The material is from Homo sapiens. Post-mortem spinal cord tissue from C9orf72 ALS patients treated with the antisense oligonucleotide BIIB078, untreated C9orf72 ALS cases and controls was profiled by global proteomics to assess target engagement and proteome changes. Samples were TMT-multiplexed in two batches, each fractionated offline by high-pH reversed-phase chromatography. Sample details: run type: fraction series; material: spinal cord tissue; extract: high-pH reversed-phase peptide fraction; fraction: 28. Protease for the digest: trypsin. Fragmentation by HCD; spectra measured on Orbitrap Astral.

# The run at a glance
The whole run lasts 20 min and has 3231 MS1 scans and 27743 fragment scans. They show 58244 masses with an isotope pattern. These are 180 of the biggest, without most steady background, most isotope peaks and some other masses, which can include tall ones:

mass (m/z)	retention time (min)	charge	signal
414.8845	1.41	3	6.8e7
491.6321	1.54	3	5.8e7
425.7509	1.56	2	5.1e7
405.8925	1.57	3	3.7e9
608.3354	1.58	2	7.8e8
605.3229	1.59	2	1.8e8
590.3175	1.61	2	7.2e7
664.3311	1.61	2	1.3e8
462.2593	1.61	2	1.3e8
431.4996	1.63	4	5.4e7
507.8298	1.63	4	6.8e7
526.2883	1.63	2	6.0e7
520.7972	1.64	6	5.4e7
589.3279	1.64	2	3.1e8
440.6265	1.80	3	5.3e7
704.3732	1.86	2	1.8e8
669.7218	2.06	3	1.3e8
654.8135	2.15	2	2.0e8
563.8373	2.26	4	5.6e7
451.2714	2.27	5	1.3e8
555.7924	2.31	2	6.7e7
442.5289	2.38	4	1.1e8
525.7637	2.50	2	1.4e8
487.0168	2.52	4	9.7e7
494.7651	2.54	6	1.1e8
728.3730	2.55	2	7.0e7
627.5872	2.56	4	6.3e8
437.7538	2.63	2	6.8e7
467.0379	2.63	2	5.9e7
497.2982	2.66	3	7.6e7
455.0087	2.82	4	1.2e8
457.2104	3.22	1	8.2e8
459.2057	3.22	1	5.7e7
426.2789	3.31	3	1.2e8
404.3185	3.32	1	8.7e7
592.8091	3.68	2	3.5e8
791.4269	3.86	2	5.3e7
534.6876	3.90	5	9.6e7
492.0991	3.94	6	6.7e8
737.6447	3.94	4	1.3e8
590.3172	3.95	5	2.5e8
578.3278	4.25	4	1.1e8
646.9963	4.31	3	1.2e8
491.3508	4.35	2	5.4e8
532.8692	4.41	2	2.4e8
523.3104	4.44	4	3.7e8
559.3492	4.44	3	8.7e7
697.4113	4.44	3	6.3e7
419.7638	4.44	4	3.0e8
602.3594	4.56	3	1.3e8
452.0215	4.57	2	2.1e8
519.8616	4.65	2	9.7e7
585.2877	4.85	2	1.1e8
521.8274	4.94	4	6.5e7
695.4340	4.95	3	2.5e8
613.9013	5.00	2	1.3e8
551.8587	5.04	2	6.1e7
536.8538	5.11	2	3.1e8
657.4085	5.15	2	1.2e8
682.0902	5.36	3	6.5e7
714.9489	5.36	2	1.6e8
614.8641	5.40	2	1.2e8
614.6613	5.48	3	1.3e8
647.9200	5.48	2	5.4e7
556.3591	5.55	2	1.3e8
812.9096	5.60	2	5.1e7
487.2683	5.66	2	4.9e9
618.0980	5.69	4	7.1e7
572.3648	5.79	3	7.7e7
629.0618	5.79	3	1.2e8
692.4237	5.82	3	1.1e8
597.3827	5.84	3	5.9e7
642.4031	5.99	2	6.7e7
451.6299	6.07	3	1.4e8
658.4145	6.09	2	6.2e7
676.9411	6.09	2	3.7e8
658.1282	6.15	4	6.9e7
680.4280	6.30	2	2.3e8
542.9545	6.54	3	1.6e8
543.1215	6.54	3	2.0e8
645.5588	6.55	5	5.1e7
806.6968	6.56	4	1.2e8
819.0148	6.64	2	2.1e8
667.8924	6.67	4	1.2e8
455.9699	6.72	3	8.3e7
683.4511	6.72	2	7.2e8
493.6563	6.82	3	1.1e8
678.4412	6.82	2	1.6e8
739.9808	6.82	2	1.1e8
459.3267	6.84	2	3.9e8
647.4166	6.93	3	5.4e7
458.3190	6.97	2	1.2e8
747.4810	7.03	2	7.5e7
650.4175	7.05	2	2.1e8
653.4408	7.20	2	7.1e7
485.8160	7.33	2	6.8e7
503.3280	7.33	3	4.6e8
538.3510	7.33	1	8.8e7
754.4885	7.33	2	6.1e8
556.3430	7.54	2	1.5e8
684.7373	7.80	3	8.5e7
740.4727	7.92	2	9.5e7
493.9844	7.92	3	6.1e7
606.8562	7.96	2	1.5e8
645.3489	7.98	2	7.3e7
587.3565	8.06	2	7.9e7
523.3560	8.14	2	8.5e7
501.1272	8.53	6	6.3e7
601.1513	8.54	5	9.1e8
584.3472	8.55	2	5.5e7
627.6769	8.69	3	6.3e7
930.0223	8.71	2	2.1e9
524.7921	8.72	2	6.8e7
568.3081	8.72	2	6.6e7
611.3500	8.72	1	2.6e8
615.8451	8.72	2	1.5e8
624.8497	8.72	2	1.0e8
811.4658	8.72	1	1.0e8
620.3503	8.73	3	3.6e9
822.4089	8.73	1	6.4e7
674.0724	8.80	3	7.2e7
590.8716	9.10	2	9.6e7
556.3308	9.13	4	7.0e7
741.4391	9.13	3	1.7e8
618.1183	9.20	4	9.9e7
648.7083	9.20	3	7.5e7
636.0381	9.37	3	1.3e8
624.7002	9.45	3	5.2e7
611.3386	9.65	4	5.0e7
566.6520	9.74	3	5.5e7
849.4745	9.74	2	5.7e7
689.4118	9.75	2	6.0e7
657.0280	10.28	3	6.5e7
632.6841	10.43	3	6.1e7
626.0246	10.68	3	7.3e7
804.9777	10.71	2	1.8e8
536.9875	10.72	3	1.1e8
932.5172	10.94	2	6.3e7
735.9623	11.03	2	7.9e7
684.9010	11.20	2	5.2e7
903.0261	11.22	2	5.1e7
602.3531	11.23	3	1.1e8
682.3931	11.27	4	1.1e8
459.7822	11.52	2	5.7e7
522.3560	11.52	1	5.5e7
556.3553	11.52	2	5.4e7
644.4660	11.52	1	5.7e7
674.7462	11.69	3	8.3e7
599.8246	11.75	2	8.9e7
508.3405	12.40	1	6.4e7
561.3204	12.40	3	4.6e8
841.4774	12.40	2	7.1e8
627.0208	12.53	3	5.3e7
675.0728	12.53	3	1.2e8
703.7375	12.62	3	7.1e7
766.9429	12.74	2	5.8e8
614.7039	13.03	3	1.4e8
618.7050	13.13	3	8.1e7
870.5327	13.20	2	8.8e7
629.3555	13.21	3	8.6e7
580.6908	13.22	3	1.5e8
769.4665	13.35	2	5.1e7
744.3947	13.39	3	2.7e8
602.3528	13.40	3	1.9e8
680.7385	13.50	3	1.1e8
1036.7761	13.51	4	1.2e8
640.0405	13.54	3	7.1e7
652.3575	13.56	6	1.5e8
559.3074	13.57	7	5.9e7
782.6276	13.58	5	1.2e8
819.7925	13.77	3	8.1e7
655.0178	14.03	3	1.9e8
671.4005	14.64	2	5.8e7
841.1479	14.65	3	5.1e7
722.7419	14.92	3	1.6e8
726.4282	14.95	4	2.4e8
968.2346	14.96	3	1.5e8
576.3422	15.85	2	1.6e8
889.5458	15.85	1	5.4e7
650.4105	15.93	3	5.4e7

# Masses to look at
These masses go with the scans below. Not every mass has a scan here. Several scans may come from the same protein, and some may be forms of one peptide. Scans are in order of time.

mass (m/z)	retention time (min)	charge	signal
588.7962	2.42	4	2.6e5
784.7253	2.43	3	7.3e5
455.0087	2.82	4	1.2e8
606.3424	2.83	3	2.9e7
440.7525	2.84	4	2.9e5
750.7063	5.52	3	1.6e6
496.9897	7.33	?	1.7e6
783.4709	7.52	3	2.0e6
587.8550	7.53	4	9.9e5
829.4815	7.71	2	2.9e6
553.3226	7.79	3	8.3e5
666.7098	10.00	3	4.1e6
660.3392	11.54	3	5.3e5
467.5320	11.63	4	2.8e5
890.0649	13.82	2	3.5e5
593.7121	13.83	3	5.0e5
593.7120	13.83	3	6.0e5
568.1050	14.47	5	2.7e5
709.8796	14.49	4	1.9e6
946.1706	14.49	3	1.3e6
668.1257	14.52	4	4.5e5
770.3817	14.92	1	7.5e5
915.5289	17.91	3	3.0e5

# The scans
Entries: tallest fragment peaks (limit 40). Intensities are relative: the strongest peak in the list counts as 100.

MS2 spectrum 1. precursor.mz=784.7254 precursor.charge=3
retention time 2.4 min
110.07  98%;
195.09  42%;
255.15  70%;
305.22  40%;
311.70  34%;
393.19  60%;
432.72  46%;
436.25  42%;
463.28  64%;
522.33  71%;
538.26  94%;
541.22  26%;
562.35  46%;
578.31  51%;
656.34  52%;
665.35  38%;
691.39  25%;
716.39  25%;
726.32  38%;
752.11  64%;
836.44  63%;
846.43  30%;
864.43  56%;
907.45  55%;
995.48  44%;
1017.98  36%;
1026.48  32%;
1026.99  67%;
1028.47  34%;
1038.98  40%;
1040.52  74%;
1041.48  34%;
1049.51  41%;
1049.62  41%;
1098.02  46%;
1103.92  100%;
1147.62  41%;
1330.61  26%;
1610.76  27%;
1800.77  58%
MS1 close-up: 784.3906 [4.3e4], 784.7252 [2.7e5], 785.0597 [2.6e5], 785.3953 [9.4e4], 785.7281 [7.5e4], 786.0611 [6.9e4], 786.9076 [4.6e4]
Top hit: (+304.21)-GTDSQAMEEEK(+304.21)PEGHV - 90%
Assigned peaks: [(110.07, "imm H"), (255.15, "y2"), (305.22, "intact tag"), (463.28, "b2"), (538.26, "y5"), (578.31, "b3"), (665.35, "b4"), (691.39, "int(EEK(+304.21))"), (846.43, "b6-H2O"), (864.43, "b6"), (995.48, "b7"), (1040.52, "b14-H2O^2"), (1049.51, "b14^2")]

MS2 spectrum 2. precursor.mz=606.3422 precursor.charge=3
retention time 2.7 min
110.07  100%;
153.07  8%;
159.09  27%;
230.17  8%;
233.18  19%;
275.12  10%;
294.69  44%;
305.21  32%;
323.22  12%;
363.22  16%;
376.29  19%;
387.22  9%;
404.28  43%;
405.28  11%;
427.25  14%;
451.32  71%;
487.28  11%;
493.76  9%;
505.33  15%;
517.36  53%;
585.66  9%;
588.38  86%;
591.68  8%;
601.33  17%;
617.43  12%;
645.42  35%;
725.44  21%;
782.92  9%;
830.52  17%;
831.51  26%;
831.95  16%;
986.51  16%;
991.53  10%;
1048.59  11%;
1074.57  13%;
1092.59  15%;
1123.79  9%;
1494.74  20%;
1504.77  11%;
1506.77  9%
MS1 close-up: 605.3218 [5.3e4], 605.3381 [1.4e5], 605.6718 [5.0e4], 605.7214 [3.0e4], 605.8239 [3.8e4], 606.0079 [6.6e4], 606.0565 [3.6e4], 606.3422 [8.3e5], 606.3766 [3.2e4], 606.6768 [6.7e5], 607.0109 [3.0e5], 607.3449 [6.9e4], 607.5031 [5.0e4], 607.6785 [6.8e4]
Top hit: (+304.21)-VIQWC(+57.02)THHK(+304.21) - 99%
Assigned peaks: [(110.07, "imm H"), (159.09, "imm W"), (275.12, "int(HH)"), (294.69, "y2^2"), (305.21, "intact tag"), (363.22, "y3^2"), (376.29, "a1"), (404.28, "b1"), (451.32, "y1"), (493.76, "y5^2"), (517.36, "b2"), (588.38, "y2"), (617.43, "a3"), (645.42, "b3"), (725.44, "y3"), (831.51, "b4"), (986.51, "y5"), (991.53, "b5"), (1074.57, "b6-H2O"), (1092.59, "b6")]

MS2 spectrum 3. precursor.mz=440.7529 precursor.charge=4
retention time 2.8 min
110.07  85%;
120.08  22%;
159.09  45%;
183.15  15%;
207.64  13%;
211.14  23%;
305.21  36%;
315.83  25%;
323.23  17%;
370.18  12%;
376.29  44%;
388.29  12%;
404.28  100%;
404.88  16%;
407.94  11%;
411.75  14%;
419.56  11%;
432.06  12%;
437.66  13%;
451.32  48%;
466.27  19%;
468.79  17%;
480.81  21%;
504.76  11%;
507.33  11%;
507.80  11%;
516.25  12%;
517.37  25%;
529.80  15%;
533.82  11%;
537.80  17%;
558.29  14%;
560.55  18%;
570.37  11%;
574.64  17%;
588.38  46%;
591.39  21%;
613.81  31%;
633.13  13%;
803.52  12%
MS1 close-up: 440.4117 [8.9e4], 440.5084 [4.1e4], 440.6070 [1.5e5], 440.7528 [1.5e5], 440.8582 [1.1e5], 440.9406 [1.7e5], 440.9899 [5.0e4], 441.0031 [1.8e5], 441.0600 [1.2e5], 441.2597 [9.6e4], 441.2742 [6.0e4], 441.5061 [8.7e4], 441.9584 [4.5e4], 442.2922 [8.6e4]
Against scan 2, this peptide measures about 57.02 Da lighter. Recurring here: scan 2's b1, b2, y1 and y2.
Top hit: (+304.21)-VIQWCTHHK(+304.21) - 99%
Assigned peaks: [(110.07, "imm H"), (159.09, "imm W"), (305.21, "intact tag"), (376.29, "a1"), (404.28, "b1"), (451.32, "y1"), (517.37, "b2"), (558.29, "y6^2"), (570.37, "y2-H2O"), (588.38, "y2"), (613.81, "y7-NH3^2")]

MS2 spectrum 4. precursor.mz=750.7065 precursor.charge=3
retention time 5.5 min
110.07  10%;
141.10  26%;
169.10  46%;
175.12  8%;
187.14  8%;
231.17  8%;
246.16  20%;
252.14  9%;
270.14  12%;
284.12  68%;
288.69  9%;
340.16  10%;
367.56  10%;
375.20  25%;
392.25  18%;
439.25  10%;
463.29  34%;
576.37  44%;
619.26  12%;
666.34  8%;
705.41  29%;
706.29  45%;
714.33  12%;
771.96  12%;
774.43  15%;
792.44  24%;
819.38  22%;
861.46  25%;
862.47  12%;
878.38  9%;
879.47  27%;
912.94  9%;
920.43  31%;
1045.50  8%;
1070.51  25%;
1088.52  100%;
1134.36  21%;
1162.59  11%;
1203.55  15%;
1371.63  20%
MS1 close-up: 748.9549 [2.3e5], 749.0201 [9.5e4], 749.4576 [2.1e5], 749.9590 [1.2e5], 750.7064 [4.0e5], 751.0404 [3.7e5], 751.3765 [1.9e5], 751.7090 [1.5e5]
Top hit: (+304.21)-SALESSPADPATLSEDEAR - 99%
Assigned peaks: [(141.10, "int(PA-CO)"), (169.10, "int(PA)"), (175.12, "y1"), (246.16, "y2"), (252.14, "int(PAT-H2O)"), (270.14, "int(PAT)"), (284.12, "int(PAD)"), (375.20, "y3"), (392.25, "b1"), (463.29, "b2"), (576.37, "b3"), (619.26, "y5"), (705.41, "b4"), (706.29, "y6"), (774.43, "b5-H2O"), (792.44, "b5"), (819.38, "y7"), (861.46, "b6-H2O"), (879.47, "b6"), (920.43, "y8"), (1070.51, "y10-H2O"), (1088.52, "y10"), (1162.59, "b9"), (1203.55, "y11"), (1371.63, "y13")]

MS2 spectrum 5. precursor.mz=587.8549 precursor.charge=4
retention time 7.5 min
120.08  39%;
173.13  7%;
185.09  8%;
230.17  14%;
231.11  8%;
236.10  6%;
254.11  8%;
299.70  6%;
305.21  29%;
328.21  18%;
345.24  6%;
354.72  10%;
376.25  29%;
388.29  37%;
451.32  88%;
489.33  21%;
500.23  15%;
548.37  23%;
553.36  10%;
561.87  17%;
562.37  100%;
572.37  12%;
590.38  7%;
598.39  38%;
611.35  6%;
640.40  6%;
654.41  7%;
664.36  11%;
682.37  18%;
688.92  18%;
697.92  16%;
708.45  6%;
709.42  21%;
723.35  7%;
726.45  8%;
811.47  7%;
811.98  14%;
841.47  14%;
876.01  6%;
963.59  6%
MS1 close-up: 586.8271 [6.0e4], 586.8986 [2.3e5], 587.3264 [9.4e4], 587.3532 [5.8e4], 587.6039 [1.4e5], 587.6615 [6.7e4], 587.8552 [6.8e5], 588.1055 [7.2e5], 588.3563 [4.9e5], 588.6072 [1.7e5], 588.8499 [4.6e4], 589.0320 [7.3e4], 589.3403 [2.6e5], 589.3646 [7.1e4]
Top hit: (+304.21)-ALTTK(+304.21)PSSLDQFK(+304.21) - 99%
Assigned peaks: [(120.08, "imm F"), (185.09, "int(PS)"), (299.70, "y2^2"), (305.21, "intact tag"), (376.25, "b1"), (451.32, "y1"), (489.33, "b2"), (500.23, "int(PSSLD)"), (553.36, "b5-H2O^2"), (562.37, "b5^2"), (572.37, "b3-H2O"), (590.38, "b3"), (598.39, "y2"), (654.41, "b7^2"), (688.92, "b8-H2O^2"), (697.92, "b8^2"), (709.42, "y3-NH3"), (726.45, "y3"), (811.98, "b10^2"), (841.47, "y4"), (876.01, "b11^2")]

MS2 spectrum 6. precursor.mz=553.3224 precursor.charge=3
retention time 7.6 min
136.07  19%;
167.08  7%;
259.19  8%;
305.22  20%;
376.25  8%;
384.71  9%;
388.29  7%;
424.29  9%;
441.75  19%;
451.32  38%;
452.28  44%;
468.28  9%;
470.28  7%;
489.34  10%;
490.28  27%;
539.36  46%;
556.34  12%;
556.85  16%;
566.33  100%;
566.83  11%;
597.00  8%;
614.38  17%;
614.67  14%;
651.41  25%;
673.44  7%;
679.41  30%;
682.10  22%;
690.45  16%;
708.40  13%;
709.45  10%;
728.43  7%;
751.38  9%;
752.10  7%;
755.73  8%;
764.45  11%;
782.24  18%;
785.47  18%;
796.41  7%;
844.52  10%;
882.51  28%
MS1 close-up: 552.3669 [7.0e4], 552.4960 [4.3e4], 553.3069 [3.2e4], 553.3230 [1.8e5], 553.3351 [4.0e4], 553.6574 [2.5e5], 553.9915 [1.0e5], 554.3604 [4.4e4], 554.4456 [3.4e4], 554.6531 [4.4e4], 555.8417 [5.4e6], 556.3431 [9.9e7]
Top hit: (+304.21)-FNLPPGNYK(+304.21) - 99%
Assigned peaks: [(136.07, "imm Y"), (305.22, "intact tag"), (384.71, "y4-NH3^2"), (424.29, "a1"), (441.75, "y5^2"), (451.32, "y1"), (452.28, "b1"), (490.28, "y6^2"), (566.33, "b2"), (614.38, "y2"), (651.41, "a3"), (679.41, "b3"), (728.43, "y3"), (882.51, "y5")]

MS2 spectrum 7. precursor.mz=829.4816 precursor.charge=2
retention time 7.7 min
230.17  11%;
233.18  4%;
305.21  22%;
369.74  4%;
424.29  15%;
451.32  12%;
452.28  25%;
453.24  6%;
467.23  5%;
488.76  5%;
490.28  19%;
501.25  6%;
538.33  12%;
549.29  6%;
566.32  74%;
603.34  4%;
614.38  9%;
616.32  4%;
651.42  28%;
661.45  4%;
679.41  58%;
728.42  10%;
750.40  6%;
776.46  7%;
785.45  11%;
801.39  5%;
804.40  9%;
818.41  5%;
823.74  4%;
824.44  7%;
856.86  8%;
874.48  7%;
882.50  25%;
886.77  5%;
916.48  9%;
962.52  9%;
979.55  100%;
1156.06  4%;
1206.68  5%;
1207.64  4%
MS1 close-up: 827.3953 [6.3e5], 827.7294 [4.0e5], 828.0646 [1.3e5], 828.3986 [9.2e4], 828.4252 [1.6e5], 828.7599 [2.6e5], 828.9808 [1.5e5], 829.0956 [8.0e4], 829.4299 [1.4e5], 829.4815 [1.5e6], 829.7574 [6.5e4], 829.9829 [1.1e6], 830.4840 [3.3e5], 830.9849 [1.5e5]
Same neutral mass as scan 6, at another charge and at about the same time. Shared peaks include that scan's b1, b2, b3, y1, y2, y3, y5 and y6^2.
Top hit: (+304.21)-FNLPPGNYK(+304.21) - 99%
Assigned peaks: [(305.21, "intact tag"), (424.29, "a1"), (451.32, "y1"), (452.28, "b1"), (490.28, "y6^2"), (538.33, "a2"), (566.32, "b2"), (614.38, "y2"), (651.42, "a3"), (679.41, "b3"), (728.42, "y3"), (776.46, "b4"), (785.45, "y4"), (882.50, "y5"), (962.52, "y6-NH3"), (979.55, "y6"), (1206.68, "y8"), (1207.64, "b8")]

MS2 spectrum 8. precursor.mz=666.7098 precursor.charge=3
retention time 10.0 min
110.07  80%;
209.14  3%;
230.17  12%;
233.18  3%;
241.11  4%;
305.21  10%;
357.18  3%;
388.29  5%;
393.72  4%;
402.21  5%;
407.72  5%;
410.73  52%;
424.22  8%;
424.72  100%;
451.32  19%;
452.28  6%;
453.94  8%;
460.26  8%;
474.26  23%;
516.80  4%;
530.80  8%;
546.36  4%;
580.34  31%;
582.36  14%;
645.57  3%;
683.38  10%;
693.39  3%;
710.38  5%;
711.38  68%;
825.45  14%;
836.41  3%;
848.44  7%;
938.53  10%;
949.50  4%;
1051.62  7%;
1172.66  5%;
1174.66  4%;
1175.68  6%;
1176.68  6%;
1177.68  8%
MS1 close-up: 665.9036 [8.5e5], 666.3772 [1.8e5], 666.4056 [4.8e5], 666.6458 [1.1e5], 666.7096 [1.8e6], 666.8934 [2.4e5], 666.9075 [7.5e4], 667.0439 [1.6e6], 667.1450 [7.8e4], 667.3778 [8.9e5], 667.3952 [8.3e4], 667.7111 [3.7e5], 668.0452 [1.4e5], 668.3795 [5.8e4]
Top hit: (+304.21)-FQMHVLLNEMK(+304.21) - 99%
Assigned peaks: [(110.07, "imm H"), (305.21, "intact tag"), (357.18, "int(LNE)"), (424.72, "b4^2"), (451.32, "y1"), (452.28, "b1"), (474.26, "b5^2"), (530.80, "b6^2"), (580.34, "b2"), (582.36, "y2"), (683.38, "a3"), (693.39, "y3-H2O"), (711.38, "b3"), (825.45, "y4"), (848.44, "b4"), (938.53, "y5"), (1051.62, "y6")]

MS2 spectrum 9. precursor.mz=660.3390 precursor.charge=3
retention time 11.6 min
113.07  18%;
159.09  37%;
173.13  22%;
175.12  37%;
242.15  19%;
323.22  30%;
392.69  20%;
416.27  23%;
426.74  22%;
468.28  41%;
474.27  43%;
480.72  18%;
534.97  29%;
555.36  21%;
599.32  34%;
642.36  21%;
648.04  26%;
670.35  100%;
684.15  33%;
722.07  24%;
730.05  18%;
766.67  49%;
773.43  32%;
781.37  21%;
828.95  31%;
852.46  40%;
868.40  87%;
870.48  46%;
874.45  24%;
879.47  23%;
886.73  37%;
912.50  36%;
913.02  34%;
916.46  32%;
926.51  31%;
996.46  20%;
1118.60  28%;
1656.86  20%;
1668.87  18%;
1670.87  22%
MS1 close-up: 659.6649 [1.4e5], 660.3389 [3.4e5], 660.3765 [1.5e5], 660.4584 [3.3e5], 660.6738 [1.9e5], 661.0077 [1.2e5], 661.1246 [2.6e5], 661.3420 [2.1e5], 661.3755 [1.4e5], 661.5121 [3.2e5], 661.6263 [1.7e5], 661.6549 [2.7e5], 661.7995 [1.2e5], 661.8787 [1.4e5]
Top hit: (+304.21)-YMALSLQSFC(+57.02)PTTR - 99%
Assigned peaks: [(175.12, "y1"), (468.28, "b1"), (474.27, "y4"), (599.32, "b2"), (642.36, "a3"), (670.35, "b3"), (781.37, "y6"), (852.46, "b5-H2O"), (868.40, "y7"), (870.48, "b5"), (996.46, "y8")]

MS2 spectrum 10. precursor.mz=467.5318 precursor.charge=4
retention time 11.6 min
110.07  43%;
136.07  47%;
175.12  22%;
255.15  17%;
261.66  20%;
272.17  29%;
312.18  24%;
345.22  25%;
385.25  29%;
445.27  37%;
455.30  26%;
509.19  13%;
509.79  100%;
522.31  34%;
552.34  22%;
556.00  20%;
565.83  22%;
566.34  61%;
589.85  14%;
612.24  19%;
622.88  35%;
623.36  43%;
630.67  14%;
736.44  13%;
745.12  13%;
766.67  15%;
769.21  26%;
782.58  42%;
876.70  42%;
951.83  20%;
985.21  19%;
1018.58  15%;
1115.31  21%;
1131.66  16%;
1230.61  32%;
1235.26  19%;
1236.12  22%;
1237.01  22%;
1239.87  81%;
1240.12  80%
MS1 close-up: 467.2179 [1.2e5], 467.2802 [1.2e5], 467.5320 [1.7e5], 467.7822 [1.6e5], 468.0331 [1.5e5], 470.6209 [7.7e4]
Top hit: (+304.21)-RLDLSELLTHIPR - 99%
Assigned peaks: [(110.07, "imm H"), (175.12, "y1"), (255.15, "y2-NH3"), (261.66, "y4^2"), (272.17, "y2"), (312.18, "y5^2"), (345.22, "b3^2"), (385.25, "y3"), (445.27, "b5^2"), (509.79, "b6^2"), (522.31, "y4"), (566.34, "b7^2"), (589.85, "y10^2"), (622.88, "b8^2"), (623.36, "y5"), (736.44, "y6"), (1018.58, "b6"), (1131.66, "b7")]

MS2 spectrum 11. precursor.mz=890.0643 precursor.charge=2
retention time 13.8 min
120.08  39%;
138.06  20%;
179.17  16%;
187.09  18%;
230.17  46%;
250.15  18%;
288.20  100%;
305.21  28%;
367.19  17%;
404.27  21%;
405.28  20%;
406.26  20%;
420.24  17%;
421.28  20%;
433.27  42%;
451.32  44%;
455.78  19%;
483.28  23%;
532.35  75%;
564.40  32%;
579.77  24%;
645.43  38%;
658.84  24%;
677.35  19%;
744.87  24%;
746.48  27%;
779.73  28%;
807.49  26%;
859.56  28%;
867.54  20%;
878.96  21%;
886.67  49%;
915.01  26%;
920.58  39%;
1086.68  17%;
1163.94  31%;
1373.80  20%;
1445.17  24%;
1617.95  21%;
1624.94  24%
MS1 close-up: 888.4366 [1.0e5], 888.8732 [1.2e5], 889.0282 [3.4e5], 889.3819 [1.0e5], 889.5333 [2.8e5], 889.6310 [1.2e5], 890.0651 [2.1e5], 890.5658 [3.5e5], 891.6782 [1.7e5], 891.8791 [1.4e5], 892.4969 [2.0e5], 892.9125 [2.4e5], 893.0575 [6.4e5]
Top hit: (+304.21)-QVITLLNELK(+304.21) - 99%
Assigned peaks: [(305.21, "intact tag"), (405.28, "a1"), (433.27, "b1"), (451.32, "y1"), (532.35, "b2"), (564.40, "y2"), (645.43, "b3"), (746.48, "b4"), (807.49, "y4"), (859.56, "b5"), (920.58, "y5"), (1086.68, "b7")]

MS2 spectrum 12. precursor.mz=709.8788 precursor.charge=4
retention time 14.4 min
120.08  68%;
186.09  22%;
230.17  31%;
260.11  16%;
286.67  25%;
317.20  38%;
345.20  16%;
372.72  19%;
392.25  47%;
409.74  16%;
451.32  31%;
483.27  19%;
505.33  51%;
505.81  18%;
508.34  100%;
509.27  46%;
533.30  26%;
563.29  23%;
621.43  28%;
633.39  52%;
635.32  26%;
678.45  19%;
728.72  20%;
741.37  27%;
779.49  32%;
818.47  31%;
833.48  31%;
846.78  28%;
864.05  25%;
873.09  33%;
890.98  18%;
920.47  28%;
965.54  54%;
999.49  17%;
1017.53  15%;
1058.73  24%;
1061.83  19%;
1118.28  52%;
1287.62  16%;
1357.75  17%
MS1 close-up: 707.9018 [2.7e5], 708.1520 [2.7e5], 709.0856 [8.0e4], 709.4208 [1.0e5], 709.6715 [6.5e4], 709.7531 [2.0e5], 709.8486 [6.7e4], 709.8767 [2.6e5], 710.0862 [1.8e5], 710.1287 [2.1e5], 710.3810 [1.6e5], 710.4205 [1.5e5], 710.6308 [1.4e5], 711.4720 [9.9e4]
Top hit: (+304.21)-SIQQGFC(+57.02)FNILC(+57.02)VGETGIGK(+304.21) - 99%
Assigned peaks: [(120.08, "imm F"), (186.09, "int(QG)"), (260.11, "int(C(+57.02)V)"), (392.25, "b1"), (451.32, "y1"), (505.33, "b2"), (508.34, "y2"), (621.43, "y3"), (633.39, "b3"), (678.45, "y4"), (779.49, "y5"), (818.47, "b5"), (965.54, "b6")]

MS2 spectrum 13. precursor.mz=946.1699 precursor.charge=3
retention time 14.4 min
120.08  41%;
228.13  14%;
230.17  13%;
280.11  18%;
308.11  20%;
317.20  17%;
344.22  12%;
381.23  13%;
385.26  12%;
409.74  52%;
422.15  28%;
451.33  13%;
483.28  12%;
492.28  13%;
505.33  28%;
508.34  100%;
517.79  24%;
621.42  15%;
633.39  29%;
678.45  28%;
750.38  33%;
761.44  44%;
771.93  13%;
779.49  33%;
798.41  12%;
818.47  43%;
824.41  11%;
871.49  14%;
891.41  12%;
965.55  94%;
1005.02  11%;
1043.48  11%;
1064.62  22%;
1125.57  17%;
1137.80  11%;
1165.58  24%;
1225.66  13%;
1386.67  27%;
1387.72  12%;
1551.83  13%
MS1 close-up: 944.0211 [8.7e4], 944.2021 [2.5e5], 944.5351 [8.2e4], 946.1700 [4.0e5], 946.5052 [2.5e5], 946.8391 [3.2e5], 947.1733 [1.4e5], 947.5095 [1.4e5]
Same neutral mass as scan 12, at another charge and at about the same time. Recurring here: scan 12's b2, b3, b5, b6, y2, y3, y4 and y5.
Top hit: (+304.21)-SIQQGFC(+57.02)FNILC(+57.02)VGETGIGK(+304.21) - 99%
Assigned peaks: [(120.08, "imm F"), (228.13, "int(NI)"), (280.11, "int(FC(+57.02)-CO)"), (308.11, "int(FC(+57.02))"), (483.28, "y7^2"), (505.33, "b2"), (508.34, "y2"), (621.42, "y3"), (633.39, "b3"), (678.45, "y4"), (761.44, "b4"), (779.49, "y5"), (818.47, "b5"), (965.55, "b6"), (1064.62, "y8"), (1125.57, "b7"), (1386.67, "b9")]

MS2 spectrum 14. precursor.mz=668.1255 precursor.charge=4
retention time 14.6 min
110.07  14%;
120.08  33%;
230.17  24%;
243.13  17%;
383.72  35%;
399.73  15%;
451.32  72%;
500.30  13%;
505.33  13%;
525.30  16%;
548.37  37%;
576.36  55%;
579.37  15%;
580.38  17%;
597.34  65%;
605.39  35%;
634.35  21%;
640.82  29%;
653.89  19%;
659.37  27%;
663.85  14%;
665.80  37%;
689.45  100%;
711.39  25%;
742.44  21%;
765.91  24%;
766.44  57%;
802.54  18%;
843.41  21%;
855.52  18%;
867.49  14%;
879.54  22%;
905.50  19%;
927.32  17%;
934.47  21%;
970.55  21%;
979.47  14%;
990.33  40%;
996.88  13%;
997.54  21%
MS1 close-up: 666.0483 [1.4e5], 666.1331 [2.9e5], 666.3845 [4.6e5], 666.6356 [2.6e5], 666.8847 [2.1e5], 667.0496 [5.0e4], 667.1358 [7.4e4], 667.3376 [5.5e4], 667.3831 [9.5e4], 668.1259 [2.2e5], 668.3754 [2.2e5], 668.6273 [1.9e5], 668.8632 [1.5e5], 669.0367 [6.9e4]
Top hit: (+304.21)-SLAILESMVLNSHDLYQK(+304.21) - 99%
Assigned peaks: [(110.07, "imm H"), (451.32, "y1"), (505.33, "b2"), (548.37, "a3"), (576.36, "b3"), (579.37, "y2"), (689.45, "b4"), (711.39, "y9^2"), (742.44, "y3"), (802.54, "b5"), (855.52, "y4"), (934.47, "y13^2"), (970.55, "y5")]

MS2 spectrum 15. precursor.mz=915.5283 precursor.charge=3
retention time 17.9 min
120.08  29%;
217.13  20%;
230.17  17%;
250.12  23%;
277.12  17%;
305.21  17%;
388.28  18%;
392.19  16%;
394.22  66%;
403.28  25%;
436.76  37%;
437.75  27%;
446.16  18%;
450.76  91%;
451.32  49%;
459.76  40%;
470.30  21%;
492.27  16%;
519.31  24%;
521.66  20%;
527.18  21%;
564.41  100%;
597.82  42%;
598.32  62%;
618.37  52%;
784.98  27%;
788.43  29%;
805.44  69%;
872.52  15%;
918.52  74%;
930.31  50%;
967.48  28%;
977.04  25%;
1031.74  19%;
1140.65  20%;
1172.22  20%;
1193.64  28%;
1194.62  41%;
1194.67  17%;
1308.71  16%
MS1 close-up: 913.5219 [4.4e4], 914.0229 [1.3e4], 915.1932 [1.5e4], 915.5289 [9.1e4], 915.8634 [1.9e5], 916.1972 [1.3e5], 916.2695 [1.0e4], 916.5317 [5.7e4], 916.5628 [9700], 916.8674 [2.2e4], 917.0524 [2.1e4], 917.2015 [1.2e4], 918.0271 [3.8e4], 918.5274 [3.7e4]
Top hit: (+304.21)-VDQGTLFELILAANYLDIK(+304.21) - 90%
Assigned peaks: [(120.08, "imm F"), (305.21, "intact tag"), (451.32, "y1"), (519.31, "b2"), (564.41, "y2"), (788.43, "b5-NH3"), (805.44, "b5"), (918.52, "b6"), (1140.65, "y7"), (1194.62, "b8"), (1194.67, "y8-NH3")]

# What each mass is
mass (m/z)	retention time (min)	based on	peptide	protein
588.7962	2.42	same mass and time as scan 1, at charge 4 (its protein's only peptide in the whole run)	(+304.21)-GTDSQAMEEEK(+304.21)PEGHV	FKBP5 (rests on one peptide)
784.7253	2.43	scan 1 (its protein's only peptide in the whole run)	(+304.21)-GTDSQAMEEEK(+304.21)PEGHV	FKBP5 (rests on one peptide)
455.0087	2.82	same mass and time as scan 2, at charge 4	(+304.21)-VIQWC(+57.02)THHK(+304.21)	SKP1
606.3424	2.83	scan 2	(+304.21)-VIQWC(+57.02)THHK(+304.21)	SKP1
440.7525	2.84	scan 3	(+304.21)-VIQWCTHHK(+304.21)	SKP1
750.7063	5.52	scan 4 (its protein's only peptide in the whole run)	(+304.21)-SALESSPADPATLSEDEAR	CALCA (rests on one peptide)
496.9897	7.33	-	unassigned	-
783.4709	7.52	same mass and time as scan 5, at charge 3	(+304.21)-ALTTK(+304.21)PSSLDQFK(+304.21)	ELMO1
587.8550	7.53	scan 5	(+304.21)-ALTTK(+304.21)PSSLDQFK(+304.21)	ELMO1
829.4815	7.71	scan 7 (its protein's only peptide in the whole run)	(+304.21)-FNLPPGNYK(+304.21)	FGF1 (rests on one peptide)
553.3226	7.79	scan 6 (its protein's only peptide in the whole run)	(+304.21)-FNLPPGNYK(+304.21)	FGF1 (rests on one peptide)
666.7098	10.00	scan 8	(+304.21)-FQMHVLLNEMK(+304.21)	AMPD2
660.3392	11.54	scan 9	(+304.21)-YMALSLQSFC(+57.02)PTTR	AMPD2
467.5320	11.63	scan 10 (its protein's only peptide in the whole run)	(+304.21)-RLDLSELLTHIPR	HECA (rests on one peptide)
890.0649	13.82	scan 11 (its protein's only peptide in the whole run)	(+304.21)-QVITLLNELK(+304.21)	ACAA1 (rests on one peptide)
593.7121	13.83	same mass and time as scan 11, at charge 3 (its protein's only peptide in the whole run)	(+304.21)-QVITLLNELK(+304.21)	ACAA1 (rests on one peptide)
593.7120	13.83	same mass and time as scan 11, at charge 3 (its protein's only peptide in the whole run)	(+304.21)-QVITLLNELK(+304.21)	ACAA1 (rests on one peptide)
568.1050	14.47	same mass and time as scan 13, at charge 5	(+304.21)-SIQQGFC(+57.02)FNILC(+57.02)VGETGIGK(+304.21)	SEPTIN10
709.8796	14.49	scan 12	(+304.21)-SIQQGFC(+57.02)FNILC(+57.02)VGETGIGK(+304.21)	SEPTIN10
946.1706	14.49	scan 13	(+304.21)-SIQQGFC(+57.02)FNILC(+57.02)VGETGIGK(+304.21)	SEPTIN10
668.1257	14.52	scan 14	(+304.21)-SLAILESMVLNSHDLYQK(+304.21)	ELMO1
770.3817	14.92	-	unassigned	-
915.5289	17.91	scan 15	(+304.21)-VDQGTLFELILAANYLDIK(+304.21)	SKP1

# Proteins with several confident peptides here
- Scans 2, 3 and 15: 2 peptides of S-phase kinase-associated protein 1 (SKP1, P63208). These scans cover residues 58-66 and 95-113 of its 163 residues.
- Scans 5 and 14: 2 peptides of Engulfment and cell motility protein 1 (ELMO1, Q92556). These scans cover residues 201-218 and 491-503 of its 727 residues.
- Scans 8 and 9: 2 peptides of AMP deaminase 2 (AMPD2, Q01433). These scans cover residues 200-213 and 332-342 of its 825 residues.